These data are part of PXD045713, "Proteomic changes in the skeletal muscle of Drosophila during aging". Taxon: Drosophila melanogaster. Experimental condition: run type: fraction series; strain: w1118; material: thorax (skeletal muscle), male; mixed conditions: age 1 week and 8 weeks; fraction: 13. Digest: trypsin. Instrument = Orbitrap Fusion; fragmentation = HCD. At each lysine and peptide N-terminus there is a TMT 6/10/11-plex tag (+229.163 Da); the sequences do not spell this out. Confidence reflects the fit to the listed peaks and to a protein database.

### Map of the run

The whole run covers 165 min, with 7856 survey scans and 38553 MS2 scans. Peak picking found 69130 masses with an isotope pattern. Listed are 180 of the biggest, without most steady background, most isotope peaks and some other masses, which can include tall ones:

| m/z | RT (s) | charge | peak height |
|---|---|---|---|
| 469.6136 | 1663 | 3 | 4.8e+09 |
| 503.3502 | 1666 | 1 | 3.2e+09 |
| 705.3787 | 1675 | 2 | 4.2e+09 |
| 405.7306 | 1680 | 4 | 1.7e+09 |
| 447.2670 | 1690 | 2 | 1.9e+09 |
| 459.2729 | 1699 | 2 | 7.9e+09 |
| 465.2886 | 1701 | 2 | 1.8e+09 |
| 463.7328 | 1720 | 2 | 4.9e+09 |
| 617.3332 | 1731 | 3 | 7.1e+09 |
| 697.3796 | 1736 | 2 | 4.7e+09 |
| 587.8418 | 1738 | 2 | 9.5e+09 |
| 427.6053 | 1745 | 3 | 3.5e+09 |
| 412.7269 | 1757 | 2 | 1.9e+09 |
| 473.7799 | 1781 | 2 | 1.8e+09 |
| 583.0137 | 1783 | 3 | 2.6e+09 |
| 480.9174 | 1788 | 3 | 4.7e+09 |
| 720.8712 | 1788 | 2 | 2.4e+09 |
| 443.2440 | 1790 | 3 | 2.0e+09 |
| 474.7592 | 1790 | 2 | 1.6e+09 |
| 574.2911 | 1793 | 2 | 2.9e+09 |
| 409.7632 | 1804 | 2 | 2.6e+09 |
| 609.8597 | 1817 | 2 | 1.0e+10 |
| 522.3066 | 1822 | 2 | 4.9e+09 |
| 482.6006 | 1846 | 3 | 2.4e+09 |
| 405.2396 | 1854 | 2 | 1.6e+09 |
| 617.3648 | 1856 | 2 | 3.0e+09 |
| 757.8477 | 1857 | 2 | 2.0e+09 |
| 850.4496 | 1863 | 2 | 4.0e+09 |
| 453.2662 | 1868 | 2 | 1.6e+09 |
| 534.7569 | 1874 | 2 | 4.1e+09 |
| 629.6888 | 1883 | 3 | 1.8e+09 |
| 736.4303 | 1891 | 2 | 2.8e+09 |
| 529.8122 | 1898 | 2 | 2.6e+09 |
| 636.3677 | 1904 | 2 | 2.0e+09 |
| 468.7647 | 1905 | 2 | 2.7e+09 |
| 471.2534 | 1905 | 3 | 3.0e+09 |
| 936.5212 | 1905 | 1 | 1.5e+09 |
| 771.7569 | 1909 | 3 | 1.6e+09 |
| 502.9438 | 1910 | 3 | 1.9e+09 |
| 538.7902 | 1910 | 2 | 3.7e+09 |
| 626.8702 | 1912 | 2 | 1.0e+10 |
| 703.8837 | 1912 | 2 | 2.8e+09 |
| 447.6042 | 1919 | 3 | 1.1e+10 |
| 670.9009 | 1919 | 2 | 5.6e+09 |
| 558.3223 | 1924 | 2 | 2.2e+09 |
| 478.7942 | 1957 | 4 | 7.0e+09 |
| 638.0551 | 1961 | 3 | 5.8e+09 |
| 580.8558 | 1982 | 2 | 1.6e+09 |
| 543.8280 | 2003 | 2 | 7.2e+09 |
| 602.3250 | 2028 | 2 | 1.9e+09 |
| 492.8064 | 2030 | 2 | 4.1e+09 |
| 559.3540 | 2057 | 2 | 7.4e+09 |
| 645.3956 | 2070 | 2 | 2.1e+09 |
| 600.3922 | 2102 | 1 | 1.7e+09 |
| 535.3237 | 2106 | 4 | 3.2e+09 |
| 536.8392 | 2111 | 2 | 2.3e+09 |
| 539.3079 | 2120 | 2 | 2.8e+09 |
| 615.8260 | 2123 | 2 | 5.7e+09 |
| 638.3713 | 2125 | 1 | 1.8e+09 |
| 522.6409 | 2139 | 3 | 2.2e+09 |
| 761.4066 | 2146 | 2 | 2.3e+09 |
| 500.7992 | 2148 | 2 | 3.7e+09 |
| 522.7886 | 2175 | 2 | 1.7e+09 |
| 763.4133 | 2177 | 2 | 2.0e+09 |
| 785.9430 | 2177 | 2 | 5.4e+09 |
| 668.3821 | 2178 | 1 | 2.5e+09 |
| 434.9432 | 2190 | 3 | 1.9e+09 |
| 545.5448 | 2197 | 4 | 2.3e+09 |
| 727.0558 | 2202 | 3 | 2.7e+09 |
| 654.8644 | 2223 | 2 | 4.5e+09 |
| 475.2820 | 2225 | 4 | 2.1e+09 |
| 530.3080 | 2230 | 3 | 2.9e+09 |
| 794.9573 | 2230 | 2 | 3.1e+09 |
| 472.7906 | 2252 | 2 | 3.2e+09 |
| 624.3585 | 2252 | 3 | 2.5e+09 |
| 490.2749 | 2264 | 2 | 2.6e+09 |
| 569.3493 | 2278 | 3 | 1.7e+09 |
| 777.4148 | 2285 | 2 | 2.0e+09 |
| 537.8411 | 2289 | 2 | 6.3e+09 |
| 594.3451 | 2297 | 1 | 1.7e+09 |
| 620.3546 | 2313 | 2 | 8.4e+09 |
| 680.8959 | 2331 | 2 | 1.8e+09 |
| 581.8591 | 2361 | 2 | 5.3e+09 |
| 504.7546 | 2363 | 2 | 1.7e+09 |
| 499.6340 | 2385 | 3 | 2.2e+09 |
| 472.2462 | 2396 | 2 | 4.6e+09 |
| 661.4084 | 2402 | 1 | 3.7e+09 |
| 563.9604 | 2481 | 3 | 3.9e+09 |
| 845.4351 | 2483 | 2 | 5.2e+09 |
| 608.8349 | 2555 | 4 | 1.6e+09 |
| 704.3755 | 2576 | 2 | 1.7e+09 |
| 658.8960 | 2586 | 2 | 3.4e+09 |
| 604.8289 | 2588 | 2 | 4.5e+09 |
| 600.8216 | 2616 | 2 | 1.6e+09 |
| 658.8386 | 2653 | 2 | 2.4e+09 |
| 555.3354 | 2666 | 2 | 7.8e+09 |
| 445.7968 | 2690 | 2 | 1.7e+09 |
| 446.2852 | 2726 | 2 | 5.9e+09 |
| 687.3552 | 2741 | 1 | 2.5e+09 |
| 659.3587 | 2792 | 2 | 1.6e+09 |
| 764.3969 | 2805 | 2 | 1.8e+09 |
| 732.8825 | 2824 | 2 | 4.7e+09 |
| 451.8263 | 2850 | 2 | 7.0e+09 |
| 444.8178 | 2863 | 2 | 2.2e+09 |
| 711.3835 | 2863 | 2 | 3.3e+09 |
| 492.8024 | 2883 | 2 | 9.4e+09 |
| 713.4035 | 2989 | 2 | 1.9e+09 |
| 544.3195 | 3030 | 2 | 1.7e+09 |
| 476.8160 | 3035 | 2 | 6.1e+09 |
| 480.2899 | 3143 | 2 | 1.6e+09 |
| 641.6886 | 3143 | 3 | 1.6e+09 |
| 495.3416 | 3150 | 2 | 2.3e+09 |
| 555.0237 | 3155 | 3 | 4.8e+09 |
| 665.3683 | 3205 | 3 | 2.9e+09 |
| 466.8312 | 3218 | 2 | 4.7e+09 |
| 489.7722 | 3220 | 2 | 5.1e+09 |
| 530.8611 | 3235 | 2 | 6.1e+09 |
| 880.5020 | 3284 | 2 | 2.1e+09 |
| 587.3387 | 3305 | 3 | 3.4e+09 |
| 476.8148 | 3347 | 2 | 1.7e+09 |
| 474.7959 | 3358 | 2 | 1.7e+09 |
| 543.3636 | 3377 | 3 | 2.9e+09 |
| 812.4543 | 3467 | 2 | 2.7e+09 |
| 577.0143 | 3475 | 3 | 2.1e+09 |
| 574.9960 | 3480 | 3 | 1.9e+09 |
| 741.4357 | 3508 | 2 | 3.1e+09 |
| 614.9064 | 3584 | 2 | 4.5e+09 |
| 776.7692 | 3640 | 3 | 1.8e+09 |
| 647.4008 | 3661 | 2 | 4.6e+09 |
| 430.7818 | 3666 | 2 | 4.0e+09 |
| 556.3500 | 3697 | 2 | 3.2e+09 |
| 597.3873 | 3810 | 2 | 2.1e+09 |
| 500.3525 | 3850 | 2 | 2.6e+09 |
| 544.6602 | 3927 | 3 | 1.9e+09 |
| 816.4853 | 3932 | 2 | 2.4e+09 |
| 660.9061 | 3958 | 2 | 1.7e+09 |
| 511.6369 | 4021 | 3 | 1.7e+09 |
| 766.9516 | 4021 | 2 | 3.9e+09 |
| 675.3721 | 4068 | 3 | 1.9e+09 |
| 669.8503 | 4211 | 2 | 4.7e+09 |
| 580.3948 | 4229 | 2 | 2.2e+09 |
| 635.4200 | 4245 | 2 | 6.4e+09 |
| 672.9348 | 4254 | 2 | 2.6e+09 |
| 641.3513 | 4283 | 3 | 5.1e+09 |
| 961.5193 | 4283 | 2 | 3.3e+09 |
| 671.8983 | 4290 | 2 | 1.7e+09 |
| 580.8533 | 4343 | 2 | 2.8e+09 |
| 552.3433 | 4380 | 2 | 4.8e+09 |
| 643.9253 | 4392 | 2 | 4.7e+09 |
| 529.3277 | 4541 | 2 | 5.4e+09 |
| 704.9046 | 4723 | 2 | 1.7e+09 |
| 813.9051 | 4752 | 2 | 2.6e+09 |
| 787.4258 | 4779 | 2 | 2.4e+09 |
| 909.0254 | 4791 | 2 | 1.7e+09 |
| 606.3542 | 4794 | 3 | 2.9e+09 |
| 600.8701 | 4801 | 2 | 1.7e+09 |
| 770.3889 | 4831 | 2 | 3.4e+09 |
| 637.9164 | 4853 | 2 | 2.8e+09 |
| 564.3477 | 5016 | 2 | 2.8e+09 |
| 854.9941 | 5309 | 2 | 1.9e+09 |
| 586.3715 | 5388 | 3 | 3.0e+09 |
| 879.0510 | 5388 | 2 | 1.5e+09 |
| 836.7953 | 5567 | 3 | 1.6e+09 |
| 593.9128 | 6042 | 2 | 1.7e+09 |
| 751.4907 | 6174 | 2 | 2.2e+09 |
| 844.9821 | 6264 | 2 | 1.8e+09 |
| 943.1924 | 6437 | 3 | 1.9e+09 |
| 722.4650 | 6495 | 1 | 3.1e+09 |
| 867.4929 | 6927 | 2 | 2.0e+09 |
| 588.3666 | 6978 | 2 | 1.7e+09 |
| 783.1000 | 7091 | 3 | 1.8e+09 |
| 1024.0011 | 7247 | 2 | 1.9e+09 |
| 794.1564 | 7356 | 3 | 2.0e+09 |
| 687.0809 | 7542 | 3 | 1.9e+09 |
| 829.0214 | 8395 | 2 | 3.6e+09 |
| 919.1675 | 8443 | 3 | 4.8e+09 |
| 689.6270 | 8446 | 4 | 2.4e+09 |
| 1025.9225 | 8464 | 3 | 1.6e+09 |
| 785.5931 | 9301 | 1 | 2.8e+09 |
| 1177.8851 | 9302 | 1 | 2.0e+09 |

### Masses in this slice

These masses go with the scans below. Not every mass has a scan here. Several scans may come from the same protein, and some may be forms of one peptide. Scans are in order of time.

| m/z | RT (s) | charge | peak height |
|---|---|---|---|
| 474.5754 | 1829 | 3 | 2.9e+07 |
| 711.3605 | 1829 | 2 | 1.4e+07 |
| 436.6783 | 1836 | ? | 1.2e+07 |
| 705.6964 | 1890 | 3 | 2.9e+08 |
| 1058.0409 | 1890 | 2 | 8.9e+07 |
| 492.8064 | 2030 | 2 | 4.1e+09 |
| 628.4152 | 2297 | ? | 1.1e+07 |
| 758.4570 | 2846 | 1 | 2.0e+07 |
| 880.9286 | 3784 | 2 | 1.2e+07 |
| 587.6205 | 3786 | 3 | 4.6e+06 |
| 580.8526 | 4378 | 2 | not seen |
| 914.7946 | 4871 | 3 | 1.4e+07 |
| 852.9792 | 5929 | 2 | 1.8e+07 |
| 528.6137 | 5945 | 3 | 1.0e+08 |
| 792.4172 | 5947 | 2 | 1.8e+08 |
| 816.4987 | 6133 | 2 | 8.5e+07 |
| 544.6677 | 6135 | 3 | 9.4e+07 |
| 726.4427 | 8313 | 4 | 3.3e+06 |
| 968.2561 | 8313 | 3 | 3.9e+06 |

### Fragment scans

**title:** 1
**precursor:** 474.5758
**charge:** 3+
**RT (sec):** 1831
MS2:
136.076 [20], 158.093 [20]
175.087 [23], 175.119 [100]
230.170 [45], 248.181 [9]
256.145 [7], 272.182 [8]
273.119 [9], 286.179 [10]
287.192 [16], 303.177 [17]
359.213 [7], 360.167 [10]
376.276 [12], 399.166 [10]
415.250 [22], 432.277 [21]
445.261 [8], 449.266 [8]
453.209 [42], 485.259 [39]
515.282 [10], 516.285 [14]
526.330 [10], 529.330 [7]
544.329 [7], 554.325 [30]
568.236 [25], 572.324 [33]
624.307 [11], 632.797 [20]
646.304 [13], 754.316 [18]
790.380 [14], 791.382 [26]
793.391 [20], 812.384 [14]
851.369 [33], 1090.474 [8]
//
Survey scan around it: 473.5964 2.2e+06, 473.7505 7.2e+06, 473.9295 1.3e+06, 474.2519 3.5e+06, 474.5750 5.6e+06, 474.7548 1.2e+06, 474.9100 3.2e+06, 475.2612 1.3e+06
What each peak is: 136.076 (Y immonium), 158.093 (y1-NH3), 175.119 (y1), 230.170 (tag ion), 273.119 (y2-NH3), 286.179 (b3^2), 287.192 (b1), 399.166 (int(PWD)), 415.250 (b2), 453.209 (y3), 485.259 (b6^2), 554.325 (b3-NH3), 568.236 (y4), 624.307 (b8^2), 754.316 (y5), 851.369 (y6)
Peptide candidates: {"GQRPWDYDR": "99%"}
From: Uncharacterized protein (lncRNA:CR45045, A0A6H2EDS4)

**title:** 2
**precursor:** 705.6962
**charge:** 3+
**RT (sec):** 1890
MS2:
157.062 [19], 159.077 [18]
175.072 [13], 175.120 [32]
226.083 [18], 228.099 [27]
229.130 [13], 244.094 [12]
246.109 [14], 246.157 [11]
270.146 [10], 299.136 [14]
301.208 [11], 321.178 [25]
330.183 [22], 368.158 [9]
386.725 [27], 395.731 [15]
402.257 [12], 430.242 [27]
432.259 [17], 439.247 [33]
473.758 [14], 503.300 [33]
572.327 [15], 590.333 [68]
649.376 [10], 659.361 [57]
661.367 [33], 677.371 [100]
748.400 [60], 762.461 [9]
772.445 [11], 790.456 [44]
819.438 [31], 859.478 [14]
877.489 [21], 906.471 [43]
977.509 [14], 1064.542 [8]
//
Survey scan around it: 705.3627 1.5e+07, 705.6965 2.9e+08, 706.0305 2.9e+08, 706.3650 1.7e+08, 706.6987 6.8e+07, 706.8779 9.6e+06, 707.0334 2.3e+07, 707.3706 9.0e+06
What each peak is: 157.062 (int(SS-H2O)), 159.077 (int(SA)), 175.072 (int(SS)), 175.120 (y1), 228.099 (int(SSA-H2O)), 229.130 (y2-NH3), 246.109 (int(SSA)), 246.157 (y2), 301.208 (b1), 402.257 (b2), 432.259 (y4), 503.300 (b3), 572.327 (b4-H2O), 590.333 (b4), 649.376 (a5), 659.361 (b5-H2O), 661.367 (y7), 677.371 (b5), 748.400 (y8), 762.461 (a6), 772.445 (b6-H2O), 790.456 (b6), 819.438 (y9), 859.478 (b7-H2O), 877.489 (b7), 906.471 (y10), 977.509 (y11), 1064.542 (y12)
Peptide candidates: {"ATTSSLSSSSASASASASVAR": "99%"}
From: PDZ and LIM domain protein Zasp (Zasp52, A1ZA47)

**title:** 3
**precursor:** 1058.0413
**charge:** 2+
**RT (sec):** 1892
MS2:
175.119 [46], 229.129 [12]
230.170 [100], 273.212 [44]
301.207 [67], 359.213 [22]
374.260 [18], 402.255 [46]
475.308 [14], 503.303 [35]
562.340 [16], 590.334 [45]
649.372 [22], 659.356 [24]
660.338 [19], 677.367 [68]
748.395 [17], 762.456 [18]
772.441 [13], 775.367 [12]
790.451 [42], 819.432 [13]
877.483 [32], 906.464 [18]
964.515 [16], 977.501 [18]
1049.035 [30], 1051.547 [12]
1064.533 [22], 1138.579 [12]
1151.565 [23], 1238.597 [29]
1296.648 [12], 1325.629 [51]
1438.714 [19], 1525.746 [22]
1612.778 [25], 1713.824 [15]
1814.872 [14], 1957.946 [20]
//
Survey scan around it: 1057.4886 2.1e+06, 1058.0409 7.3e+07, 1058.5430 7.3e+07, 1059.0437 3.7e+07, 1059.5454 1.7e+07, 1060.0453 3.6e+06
The same neutral mass as scan 2, at another charge and at about the same time. Shared peaks include that scan's b6, b7, y1, y8, y9, y10, y11 and y12.
What each peak is: 175.119 (y1), 229.129 (y2-NH3), 230.170 (tag ion), 273.212 (a1), 301.207 (b1), 374.260 (a2), 402.255 (b2), 475.308 (a3), 503.303 (b3), 562.340 (a4), 590.334 (b4), 649.372 (a5), 659.356 (b5-H2O), 677.367 (b5), 748.395 (y8), 762.456 (a6), 772.441 (b6-H2O), 790.451 (b6), 819.432 (y9), 877.483 (b7), 906.464 (y10), 964.515 (b8), 977.501 (y11), 1049.035 (p-H2O^2), 1051.547 (b9), 1064.533 (y12), 1138.579 (b10), 1151.565 (y13), 1238.597 (y14), 1296.648 (b12), 1325.629 (y15), 1438.714 (y16), 1525.746 (b15), 1612.778 (b16), 1713.824 (y19), 1814.872 (y20)
Peptide candidates: {"ATTSSLSSSSASASASASVAR": "99%"}
From: PDZ and LIM domain protein Zasp (Zasp52, A1ZA47)

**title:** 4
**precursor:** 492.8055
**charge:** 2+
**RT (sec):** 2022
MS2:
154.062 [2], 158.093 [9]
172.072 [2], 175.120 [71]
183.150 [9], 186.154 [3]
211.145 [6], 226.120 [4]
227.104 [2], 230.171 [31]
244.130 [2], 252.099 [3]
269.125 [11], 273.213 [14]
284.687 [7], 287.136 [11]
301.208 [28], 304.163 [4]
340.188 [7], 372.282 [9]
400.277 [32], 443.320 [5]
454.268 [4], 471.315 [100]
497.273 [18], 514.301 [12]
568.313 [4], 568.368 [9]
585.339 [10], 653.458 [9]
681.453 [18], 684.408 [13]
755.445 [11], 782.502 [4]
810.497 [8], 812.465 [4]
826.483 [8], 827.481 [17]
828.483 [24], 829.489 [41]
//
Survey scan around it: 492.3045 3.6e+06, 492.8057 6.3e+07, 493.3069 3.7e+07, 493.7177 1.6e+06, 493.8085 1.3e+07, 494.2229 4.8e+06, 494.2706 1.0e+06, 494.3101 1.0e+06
What each peak is: 158.093 (y1-NH3), 175.120 (y1), 183.150 (int(PL-CO)), 211.145 (int(PL)), 230.171 (tag ion), 287.136 (y2-NH3), 304.163 (y2), 340.188 (int(PLE)), 372.282 (a2), 400.277 (b2), 443.320 (a3), 471.315 (b3), 497.273 (y4-NH3), 514.301 (y4), 568.313 (y5-NH3), 568.368 (b4), 585.339 (y5), 653.458 (a5), 681.453 (b5), 782.502 (a6), 810.497 (b6)
Peptide candidates: {"GIAPLER": "25%", "another sequence or form": "75%"}

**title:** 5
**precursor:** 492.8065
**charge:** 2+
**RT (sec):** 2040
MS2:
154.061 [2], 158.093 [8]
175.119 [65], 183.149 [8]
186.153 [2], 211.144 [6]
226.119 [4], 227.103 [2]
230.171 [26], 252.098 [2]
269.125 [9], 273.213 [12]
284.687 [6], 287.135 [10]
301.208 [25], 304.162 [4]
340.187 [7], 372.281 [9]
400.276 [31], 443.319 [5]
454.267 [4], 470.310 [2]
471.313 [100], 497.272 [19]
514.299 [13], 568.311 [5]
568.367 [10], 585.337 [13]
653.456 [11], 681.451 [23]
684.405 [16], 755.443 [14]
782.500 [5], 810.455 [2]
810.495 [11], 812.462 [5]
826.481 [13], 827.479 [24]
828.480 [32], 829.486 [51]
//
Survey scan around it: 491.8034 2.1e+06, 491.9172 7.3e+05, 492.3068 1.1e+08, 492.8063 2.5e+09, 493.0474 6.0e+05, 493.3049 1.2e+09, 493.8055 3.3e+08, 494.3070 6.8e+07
What each peak is: 158.093 (y1-NH3), 175.119 (y1), 183.149 (int(PL-CO)), 211.144 (int(PL)), 230.171 (tag ion), 287.135 (y2-NH3), 304.162 (y2), 340.187 (int(PLE)), 372.281 (a2), 400.276 (b2), 443.319 (a3), 471.313 (b3), 497.272 (y4-NH3), 514.299 (y4), 568.311 (y5-NH3), 568.367 (b4), 585.337 (y5), 653.456 (a5), 681.451 (b5), 782.500 (a6), 810.495 (b6)
Peptide candidates: {"GIAPLER": "35%", "another sequence or form": "65%"}

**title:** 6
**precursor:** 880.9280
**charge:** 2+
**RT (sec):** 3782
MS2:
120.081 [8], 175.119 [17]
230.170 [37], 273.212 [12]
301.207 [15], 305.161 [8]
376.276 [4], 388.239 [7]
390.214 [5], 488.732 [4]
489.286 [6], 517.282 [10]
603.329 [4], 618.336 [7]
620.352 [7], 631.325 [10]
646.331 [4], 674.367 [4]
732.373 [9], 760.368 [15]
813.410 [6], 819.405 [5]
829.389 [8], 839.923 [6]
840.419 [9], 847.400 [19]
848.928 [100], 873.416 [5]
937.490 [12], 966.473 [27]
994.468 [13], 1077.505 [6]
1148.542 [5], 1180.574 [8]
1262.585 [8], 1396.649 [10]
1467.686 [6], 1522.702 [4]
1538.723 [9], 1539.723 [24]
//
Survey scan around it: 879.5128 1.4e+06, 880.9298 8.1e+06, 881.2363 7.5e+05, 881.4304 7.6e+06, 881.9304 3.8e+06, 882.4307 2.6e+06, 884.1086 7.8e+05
What each peak is: 120.081 (F immonium), 175.119 (y1), 230.170 (tag ion), 273.212 (a1), 301.207 (b1), 305.161 (y2-NH3), 388.239 (b2), 489.286 (a3), 517.282 (b3), 603.329 (y5-NH3), 620.352 (y5), 631.325 (b4), 732.373 (a5), 760.368 (b5), 819.405 (a6), 829.389 (b6-H2O), 847.400 (b6), 848.928 (p-CH4SO^2), 937.490 (y8-CH4SO), 966.473 (a7), 994.468 (b7), 1077.505 (b8-CH4SO), 1148.542 (b9-CH4SO), 1180.574 (y10-CH4SO), 1262.585 (b10-CH4SO), 1396.649 (y12-CH4SO)
Peptide candidates: {"ASENESFM[+15.9949]ANIFR": "99%"}
From: Very long-chain specific acyl-CoA dehydrogenase, mitochondrial (CG7461-RB, C9QPI7)

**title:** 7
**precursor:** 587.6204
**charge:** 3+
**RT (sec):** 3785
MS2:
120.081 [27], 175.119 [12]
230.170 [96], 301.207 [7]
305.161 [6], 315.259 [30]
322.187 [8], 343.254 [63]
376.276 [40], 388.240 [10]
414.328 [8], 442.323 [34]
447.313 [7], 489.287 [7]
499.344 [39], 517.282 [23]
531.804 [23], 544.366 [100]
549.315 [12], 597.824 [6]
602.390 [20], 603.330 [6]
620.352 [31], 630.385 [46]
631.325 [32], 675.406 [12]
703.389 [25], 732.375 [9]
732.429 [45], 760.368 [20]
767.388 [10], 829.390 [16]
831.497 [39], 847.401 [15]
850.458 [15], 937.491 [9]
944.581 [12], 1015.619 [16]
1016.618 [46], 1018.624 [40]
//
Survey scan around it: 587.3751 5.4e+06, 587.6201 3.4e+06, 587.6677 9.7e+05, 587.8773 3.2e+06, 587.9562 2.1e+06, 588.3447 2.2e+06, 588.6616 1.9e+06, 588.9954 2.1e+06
The same neutral mass as scan 6, in a different charge state and at about the same time. The peaks in common include scan 6's b1, b2, b3, b4, b5, b6, y1 and y5.
What each peak is: 120.081 (F immonium), 175.119 (y1), 230.170 (tag ion), 301.207 (b1), 305.161 (y2-NH3), 322.187 (y2), 388.240 (b2), 489.287 (a3), 517.282 (b3), 549.315 (y4), 603.330 (y5-NH3), 620.352 (y5), 631.325 (b4), 703.389 (y6-CH4SO), 732.375 (a5), 760.368 (b5), 767.388 (y6), 829.390 (b6-H2O), 847.401 (b6), 850.458 (y7-CH4SO), 937.491 (y8-CH4SO)
Peptide candidates: {"ASENESFM[+15.9949]ANIFR": "99%"}
From: Very long-chain specific acyl-CoA dehydrogenase, mitochondrial (CG7461-RB, C9QPI7)
Probable second peptide in the scan: LVGMPAK [z=2] - 376.276 (y1), 442.323 (b2), 447.313 (y2), 499.344 (b3), 544.366 (y3), 630.385 (b4), 675.406 (y4), 732.429 (y5), 831.497 (y6)

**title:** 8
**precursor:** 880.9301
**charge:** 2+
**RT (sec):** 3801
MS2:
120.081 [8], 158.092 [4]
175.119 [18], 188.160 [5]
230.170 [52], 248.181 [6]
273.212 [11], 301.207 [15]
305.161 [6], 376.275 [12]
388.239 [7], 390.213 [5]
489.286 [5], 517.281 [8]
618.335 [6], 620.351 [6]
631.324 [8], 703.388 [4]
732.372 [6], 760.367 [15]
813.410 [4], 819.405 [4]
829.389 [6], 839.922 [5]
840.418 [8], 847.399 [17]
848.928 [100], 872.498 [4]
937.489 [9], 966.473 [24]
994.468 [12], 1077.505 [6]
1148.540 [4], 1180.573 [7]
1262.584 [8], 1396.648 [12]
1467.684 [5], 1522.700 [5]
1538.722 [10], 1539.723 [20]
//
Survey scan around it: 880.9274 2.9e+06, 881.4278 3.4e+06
The same precursor as scan 6 and at about the same time. Recurring here: that scan's b2, b3, b4, b5, b6, b7, y1 and y5.
What each peak is: 120.081 (F immonium), 158.092 (y1-NH3), 175.119 (y1), 230.170 (tag ion), 273.212 (a1), 301.207 (b1), 305.161 (y2-NH3), 388.239 (b2), 489.286 (a3), 517.281 (b3), 620.351 (y5), 631.324 (b4), 703.388 (y6-CH4SO), 732.372 (a5), 760.367 (b5), 819.405 (a6), 829.389 (b6-H2O), 847.399 (b6), 848.928 (p-CH4SO^2), 937.489 (y8-CH4SO), 966.473 (a7), 994.468 (b7), 1077.505 (b8-CH4SO), 1148.540 (b9-CH4SO), 1180.573 (y10-CH4SO), 1262.584 (b10-CH4SO), 1396.648 (y12-CH4SO)
Peptide candidates: {"ASENESFM[+15.9949]ANIFR": "99%"}
From: Very long-chain specific acyl-CoA dehydrogenase, mitochondrial (CG7461-RB, C9QPI7)

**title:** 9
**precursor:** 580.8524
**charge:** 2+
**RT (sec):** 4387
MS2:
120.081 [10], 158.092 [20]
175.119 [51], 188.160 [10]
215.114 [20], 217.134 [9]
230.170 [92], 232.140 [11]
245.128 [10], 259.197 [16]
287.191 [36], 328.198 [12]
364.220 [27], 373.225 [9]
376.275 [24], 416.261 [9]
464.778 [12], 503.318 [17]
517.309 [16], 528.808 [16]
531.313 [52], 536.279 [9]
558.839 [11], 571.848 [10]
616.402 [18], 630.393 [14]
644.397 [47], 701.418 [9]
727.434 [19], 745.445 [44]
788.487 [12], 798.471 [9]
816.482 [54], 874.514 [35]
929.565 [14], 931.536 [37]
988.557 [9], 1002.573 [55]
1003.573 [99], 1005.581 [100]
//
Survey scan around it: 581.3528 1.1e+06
What each peak is: 120.081 (F immonium), 158.092 (y1-NH3), 175.119 (y1), 215.114 (y2-NH3), 217.134 (int(PF-CO)), 230.170 (tag ion), 232.140 (y2), 245.128 (int(PF)), 259.197 (a1), 287.191 (b1), 328.198 (y3-NH3), 416.261 (y4), 503.318 (a3), 517.309 (y5), 531.313 (b3), 571.848 (p-H2O^2), 616.402 (a4), 630.393 (y6), 644.397 (b4), 727.434 (b5-H2O), 745.445 (b5), 788.487 (a6), 798.471 (b6-H2O), 816.482 (b6), 874.514 (y8), 929.565 (b7)
Peptide candidates: {"GPFITALGR": "99%"}
From: PDZ and LIM domain protein Zasp (Zasp52, A1ZA47)

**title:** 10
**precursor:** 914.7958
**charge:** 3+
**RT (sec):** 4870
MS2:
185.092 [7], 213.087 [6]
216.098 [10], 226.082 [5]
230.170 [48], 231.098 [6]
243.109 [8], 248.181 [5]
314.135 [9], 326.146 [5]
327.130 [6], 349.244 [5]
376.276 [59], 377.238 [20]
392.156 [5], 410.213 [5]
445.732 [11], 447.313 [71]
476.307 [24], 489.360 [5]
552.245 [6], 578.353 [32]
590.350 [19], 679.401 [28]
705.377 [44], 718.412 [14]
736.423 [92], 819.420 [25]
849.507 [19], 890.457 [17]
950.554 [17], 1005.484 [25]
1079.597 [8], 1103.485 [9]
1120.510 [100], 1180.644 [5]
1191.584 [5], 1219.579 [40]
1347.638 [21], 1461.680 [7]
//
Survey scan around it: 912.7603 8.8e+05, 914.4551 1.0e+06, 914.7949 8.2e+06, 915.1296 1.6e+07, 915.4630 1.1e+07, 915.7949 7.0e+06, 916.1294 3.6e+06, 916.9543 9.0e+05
What each peak is: 213.087 (int(TE-H2O)), 216.098 (int(NT)), 230.170 (tag ion), 231.098 (int(TE)), 243.109 (int(QN)), 349.244 (a1), 376.276 (y1), 377.238 (b1), 447.313 (y2), 476.307 (b2), 578.353 (y3), 590.350 (b3), 679.401 (y4), 705.377 (b4), 718.412 (y5-H2O), 736.423 (y5), 819.420 (b5), 849.507 (y6), 890.457 (b6), 950.554 (y7), 1005.484 (b7), 1079.597 (y8), 1103.485 (b8-NH3), 1120.510 (b8), 1180.644 (y9), 1191.584 (a9), 1219.579 (b9), 1347.638 (b10), 1461.680 (b11)
Peptide candidates: {"FVNDNADDVQNTTETLGTMAK": "99%"}
From: GH09096p (cyri, Q7K1H0)

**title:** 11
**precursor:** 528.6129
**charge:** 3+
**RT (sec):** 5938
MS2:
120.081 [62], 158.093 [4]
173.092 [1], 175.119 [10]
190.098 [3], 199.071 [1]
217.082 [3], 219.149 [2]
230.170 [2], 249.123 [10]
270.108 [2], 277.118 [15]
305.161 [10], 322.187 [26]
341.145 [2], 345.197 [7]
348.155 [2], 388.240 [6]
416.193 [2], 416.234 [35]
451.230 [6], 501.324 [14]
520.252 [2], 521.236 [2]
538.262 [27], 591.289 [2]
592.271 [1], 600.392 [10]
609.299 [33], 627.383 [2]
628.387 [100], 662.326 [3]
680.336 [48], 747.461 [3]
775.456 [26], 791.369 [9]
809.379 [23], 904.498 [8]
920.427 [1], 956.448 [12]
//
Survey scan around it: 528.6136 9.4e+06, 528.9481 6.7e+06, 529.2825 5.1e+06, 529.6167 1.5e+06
What each peak is: 120.081 (F immonium), 158.093 (y1-NH3), 175.119 (y1), 199.071 (int(SE-H2O)), 217.082 (int(SE)), 230.170 (tag ion), 249.123 (int(FE-CO)), 277.118 (int(FE)), 305.161 (y2-NH3), 322.187 (y2), 345.197 (b1), 348.155 (int(FEA)), 388.240 (a2), 416.234 (b2), 451.230 (y3), 501.324 (a3), 520.252 (y4-H2O), 521.236 (y4-NH3), 538.262 (y4), 591.289 (y5-H2O), 592.271 (y5-NH3), 600.392 (a4), 609.299 (y5), 628.387 (b4), 662.326 (y6-H2O), 680.336 (y6), 747.461 (a5), 775.456 (b5), 791.369 (y7-H2O), 809.379 (y7), 904.498 (b6), 956.448 (y8)
Peptide candidates: {"DALVFEAASEFR": "99%"}
From: Proteasome subunit beta (Prosbeta1, Q95SA6)

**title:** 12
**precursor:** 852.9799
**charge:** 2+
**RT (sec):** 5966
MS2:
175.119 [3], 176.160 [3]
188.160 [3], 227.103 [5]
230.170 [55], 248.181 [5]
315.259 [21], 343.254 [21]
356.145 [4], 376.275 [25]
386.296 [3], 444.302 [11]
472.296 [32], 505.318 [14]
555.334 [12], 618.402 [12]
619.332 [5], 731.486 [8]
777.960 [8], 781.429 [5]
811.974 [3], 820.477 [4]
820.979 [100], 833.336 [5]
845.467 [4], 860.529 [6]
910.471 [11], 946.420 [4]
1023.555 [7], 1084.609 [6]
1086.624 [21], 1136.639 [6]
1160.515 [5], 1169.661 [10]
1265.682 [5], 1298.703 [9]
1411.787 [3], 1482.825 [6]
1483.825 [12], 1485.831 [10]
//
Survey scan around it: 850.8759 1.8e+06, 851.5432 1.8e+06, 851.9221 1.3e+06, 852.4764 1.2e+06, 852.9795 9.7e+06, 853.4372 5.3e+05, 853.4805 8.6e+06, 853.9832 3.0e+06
What each peak is: 230.170 (tag ion), 315.259 (a1), 343.254 (b1), 356.145 (int(PEE)), 376.275 (y1), 444.302 (a2), 472.296 (b2), 505.318 (y2), 555.334 (b3-CH4SO), 618.402 (y3), 619.332 (b3), 731.486 (y4), 781.429 (b5-CH4SO), 820.979 (p-CH4SO^2), 860.529 (y5), 910.471 (b6-CH4SO), 1023.555 (b7-CH4SO), 1086.624 (y7), 1136.639 (b8-CH4SO), 1169.661 (y8-CH4SO), 1265.682 (b9-CH4SO), 1298.703 (y9-CH4SO)
Peptide candidates: {"IEM[+15.9949]PEELLEK": "99%"}
From: Trehalose 6-phosphate phosphatase (Tppl, Q9VM18)

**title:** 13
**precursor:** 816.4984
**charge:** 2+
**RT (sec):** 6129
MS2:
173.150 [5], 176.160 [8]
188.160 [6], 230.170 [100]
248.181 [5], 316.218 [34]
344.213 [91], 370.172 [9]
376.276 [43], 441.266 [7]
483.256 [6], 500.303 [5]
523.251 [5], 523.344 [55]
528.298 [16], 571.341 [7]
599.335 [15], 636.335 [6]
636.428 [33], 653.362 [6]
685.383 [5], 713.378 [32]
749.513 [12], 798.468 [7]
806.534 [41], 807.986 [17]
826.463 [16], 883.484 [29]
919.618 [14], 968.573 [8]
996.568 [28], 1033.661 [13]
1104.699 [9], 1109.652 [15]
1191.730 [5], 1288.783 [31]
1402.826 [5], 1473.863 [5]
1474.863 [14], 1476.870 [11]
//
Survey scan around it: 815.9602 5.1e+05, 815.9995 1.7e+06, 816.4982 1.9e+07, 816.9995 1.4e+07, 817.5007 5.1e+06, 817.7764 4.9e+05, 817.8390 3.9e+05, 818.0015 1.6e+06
What each peak is: 230.170 (tag ion), 316.218 (a1), 344.213 (b1), 370.172 (int(PSAN)), 376.276 (y1), 441.266 (b2), 483.256 (int(PSANL)), 500.303 (a3), 523.344 (y2), 528.298 (b3), 571.341 (a4), 599.335 (b4), 636.428 (y3), 685.383 (a5), 713.378 (b5), 749.513 (y4), 798.468 (a6), 806.534 (y5), 807.986 (p-NH3^2), 826.463 (b6), 883.484 (b7), 919.618 (y6), 968.573 (a8), 996.568 (b8), 1033.661 (y7), 1104.699 (y8), 1109.652 (b9), 1191.730 (y9), 1288.783 (y10)
Peptide candidates: {"NPSANLGLIFK": "99%"}
From: Very long-chain specific acyl-CoA dehydrogenase, mitochondrial (CG7461-RB, C9QPI7)

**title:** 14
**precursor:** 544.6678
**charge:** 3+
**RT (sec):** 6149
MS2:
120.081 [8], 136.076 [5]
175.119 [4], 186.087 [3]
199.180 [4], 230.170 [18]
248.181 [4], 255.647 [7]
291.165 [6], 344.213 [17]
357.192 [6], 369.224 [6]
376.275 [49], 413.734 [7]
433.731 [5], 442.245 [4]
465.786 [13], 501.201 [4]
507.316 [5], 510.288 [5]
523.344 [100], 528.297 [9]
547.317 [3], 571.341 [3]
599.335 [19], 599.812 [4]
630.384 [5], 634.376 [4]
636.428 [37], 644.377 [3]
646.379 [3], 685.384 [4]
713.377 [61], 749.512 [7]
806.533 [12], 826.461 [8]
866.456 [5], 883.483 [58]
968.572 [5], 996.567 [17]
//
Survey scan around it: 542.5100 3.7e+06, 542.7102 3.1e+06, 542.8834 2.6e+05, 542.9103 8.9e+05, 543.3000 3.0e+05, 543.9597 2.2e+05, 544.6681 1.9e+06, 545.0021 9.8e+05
Same neutral mass as scan 13, in a different charge state and at about the same time. Recurring here: that scan's b6, b7, b8, y1, y2, y3, y4 and y5.
What each peak is: 120.081 (F immonium), 186.087 (int(AN)), 230.170 (tag ion), 344.213 (b1), 376.275 (y1), 510.288 (b3-H2O), 523.344 (y2), 528.297 (b3), 571.341 (a4), 599.335 (b4), 636.428 (y3), 685.384 (a5), 713.377 (b5), 749.512 (y4), 806.533 (y5), 826.461 (b6), 866.456 (b7-NH3), 883.483 (b7), 968.572 (a8), 996.567 (b8)
Peptide candidates: {"NPSANLGLIFK": "99%"}
From: Very long-chain specific acyl-CoA dehydrogenase, mitochondrial (CG7461-RB, C9QPI7)

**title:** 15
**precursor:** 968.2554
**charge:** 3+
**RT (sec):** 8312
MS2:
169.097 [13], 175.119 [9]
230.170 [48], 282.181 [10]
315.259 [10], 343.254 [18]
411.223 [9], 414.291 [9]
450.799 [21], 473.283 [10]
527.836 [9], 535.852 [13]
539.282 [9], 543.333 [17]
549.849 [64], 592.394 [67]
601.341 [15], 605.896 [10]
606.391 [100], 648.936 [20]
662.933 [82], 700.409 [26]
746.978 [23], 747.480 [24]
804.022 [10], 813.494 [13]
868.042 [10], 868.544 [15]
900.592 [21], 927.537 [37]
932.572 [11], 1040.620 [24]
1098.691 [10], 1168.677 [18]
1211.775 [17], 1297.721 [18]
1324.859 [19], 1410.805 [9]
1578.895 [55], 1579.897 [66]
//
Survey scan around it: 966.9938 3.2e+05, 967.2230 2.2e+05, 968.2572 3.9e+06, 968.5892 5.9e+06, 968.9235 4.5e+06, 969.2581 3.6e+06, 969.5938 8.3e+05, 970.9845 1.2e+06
What each peak is: 169.097 (int(PA)), 175.119 (y1), 230.170 (tag ion), 282.181 (int(IPA)), 315.259 (a1), 343.254 (b1), 411.223 (int(PALE)), 414.291 (b2), 450.799 (b4^2), 473.283 (y5), 539.282 (int(PALEQ)), 543.333 (b3), 549.849 (b6^2), 601.341 (y6), 606.391 (b7^2), 662.933 (b8^2), 700.409 (y7), 746.978 (b10^2), 747.480 (b10^2+i), 813.494 (y8), 868.042 (b12^2), 868.544 (b12^2+i), 900.592 (b4), 927.537 (y9), 1040.620 (y10), 1098.691 (b6), 1168.677 (y11), 1211.775 (b7), 1297.721 (y12), 1324.859 (b8), 1410.805 (y13), 1578.895 (y15), 1579.897 (y15+i)
Peptide candidates: {"LAEKPTIIPALEQLNIVQAAVGR": "99%"}
From: CG9135 protein (Dmel\CG9135, Q9VMI5)

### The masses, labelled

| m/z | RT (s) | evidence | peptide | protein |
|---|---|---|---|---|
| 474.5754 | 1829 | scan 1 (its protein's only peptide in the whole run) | GQRPWDYDR | Uncharacterized protein (A0A6H2EDS4) (rests on one peptide) |
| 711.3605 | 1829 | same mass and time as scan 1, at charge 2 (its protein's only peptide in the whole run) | GQRPWDYDR | Uncharacterized protein (A0A6H2EDS4) (rests on one peptide) |
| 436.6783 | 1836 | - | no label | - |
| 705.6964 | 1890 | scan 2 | ATTSSLSSSSASASASASVAR | Zasp52 |
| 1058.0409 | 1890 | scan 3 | ATTSSLSSSSASASASASVAR | Zasp52 |
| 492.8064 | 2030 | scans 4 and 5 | GIAPLER (only a guess) | - |
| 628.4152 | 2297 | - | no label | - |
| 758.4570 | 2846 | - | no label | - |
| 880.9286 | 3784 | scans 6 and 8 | ASENESFM[+15.9949]ANIFR | Very long-chain specific acyl-CoA dehydrogenase, mitochondrial (C9QPI7) |
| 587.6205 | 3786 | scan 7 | ASENESFM[+15.9949]ANIFR | Very long-chain specific acyl-CoA dehydrogenase, mitochondrial (C9QPI7) |
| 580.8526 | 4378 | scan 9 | GPFITALGR | Zasp52 |
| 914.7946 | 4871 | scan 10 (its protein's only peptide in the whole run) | FVNDNADDVQNTTETLGTMAK | cyri (rests on one peptide) |
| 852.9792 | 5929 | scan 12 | IEM[+15.9949]PEELLEK | Tppl |
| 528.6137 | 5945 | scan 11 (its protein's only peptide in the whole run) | DALVFEAASEFR | Prosbeta1 (rests on one peptide) |
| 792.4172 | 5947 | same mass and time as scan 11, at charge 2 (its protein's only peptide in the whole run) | DALVFEAASEFR | Prosbeta1 (rests on one peptide) |
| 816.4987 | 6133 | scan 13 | NPSANLGLIFK | Very long-chain specific acyl-CoA dehydrogenase, mitochondrial (C9QPI7) |
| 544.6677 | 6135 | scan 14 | NPSANLGLIFK | Very long-chain specific acyl-CoA dehydrogenase, mitochondrial (C9QPI7) |
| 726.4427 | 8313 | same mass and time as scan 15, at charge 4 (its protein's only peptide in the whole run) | LAEKPTIIPALEQLNIVQAAVGR | CG9135 protein (Q9VMI5) (rests on one peptide) |
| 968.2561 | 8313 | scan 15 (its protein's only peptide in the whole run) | LAEKPTIIPALEQLNIVQAAVGR | CG9135 protein (Q9VMI5) (rests on one peptide) |

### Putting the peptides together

- Scans 2, 3 and 9: 2 peptides of PDZ and LIM domain protein Zasp (Zasp52, A1ZA47). These scans cover residues 1854-1874 and 2029-2037 of its 2194 residues.
- Scans 6, 7, 8, 13 and 14: 2 peptides of Very long-chain specific acyl-CoA dehydrogenase, mitochondrial (CG7461-RB, C9QPI7). These scans cover residues 57-69 and 483-493 of its 644 residues.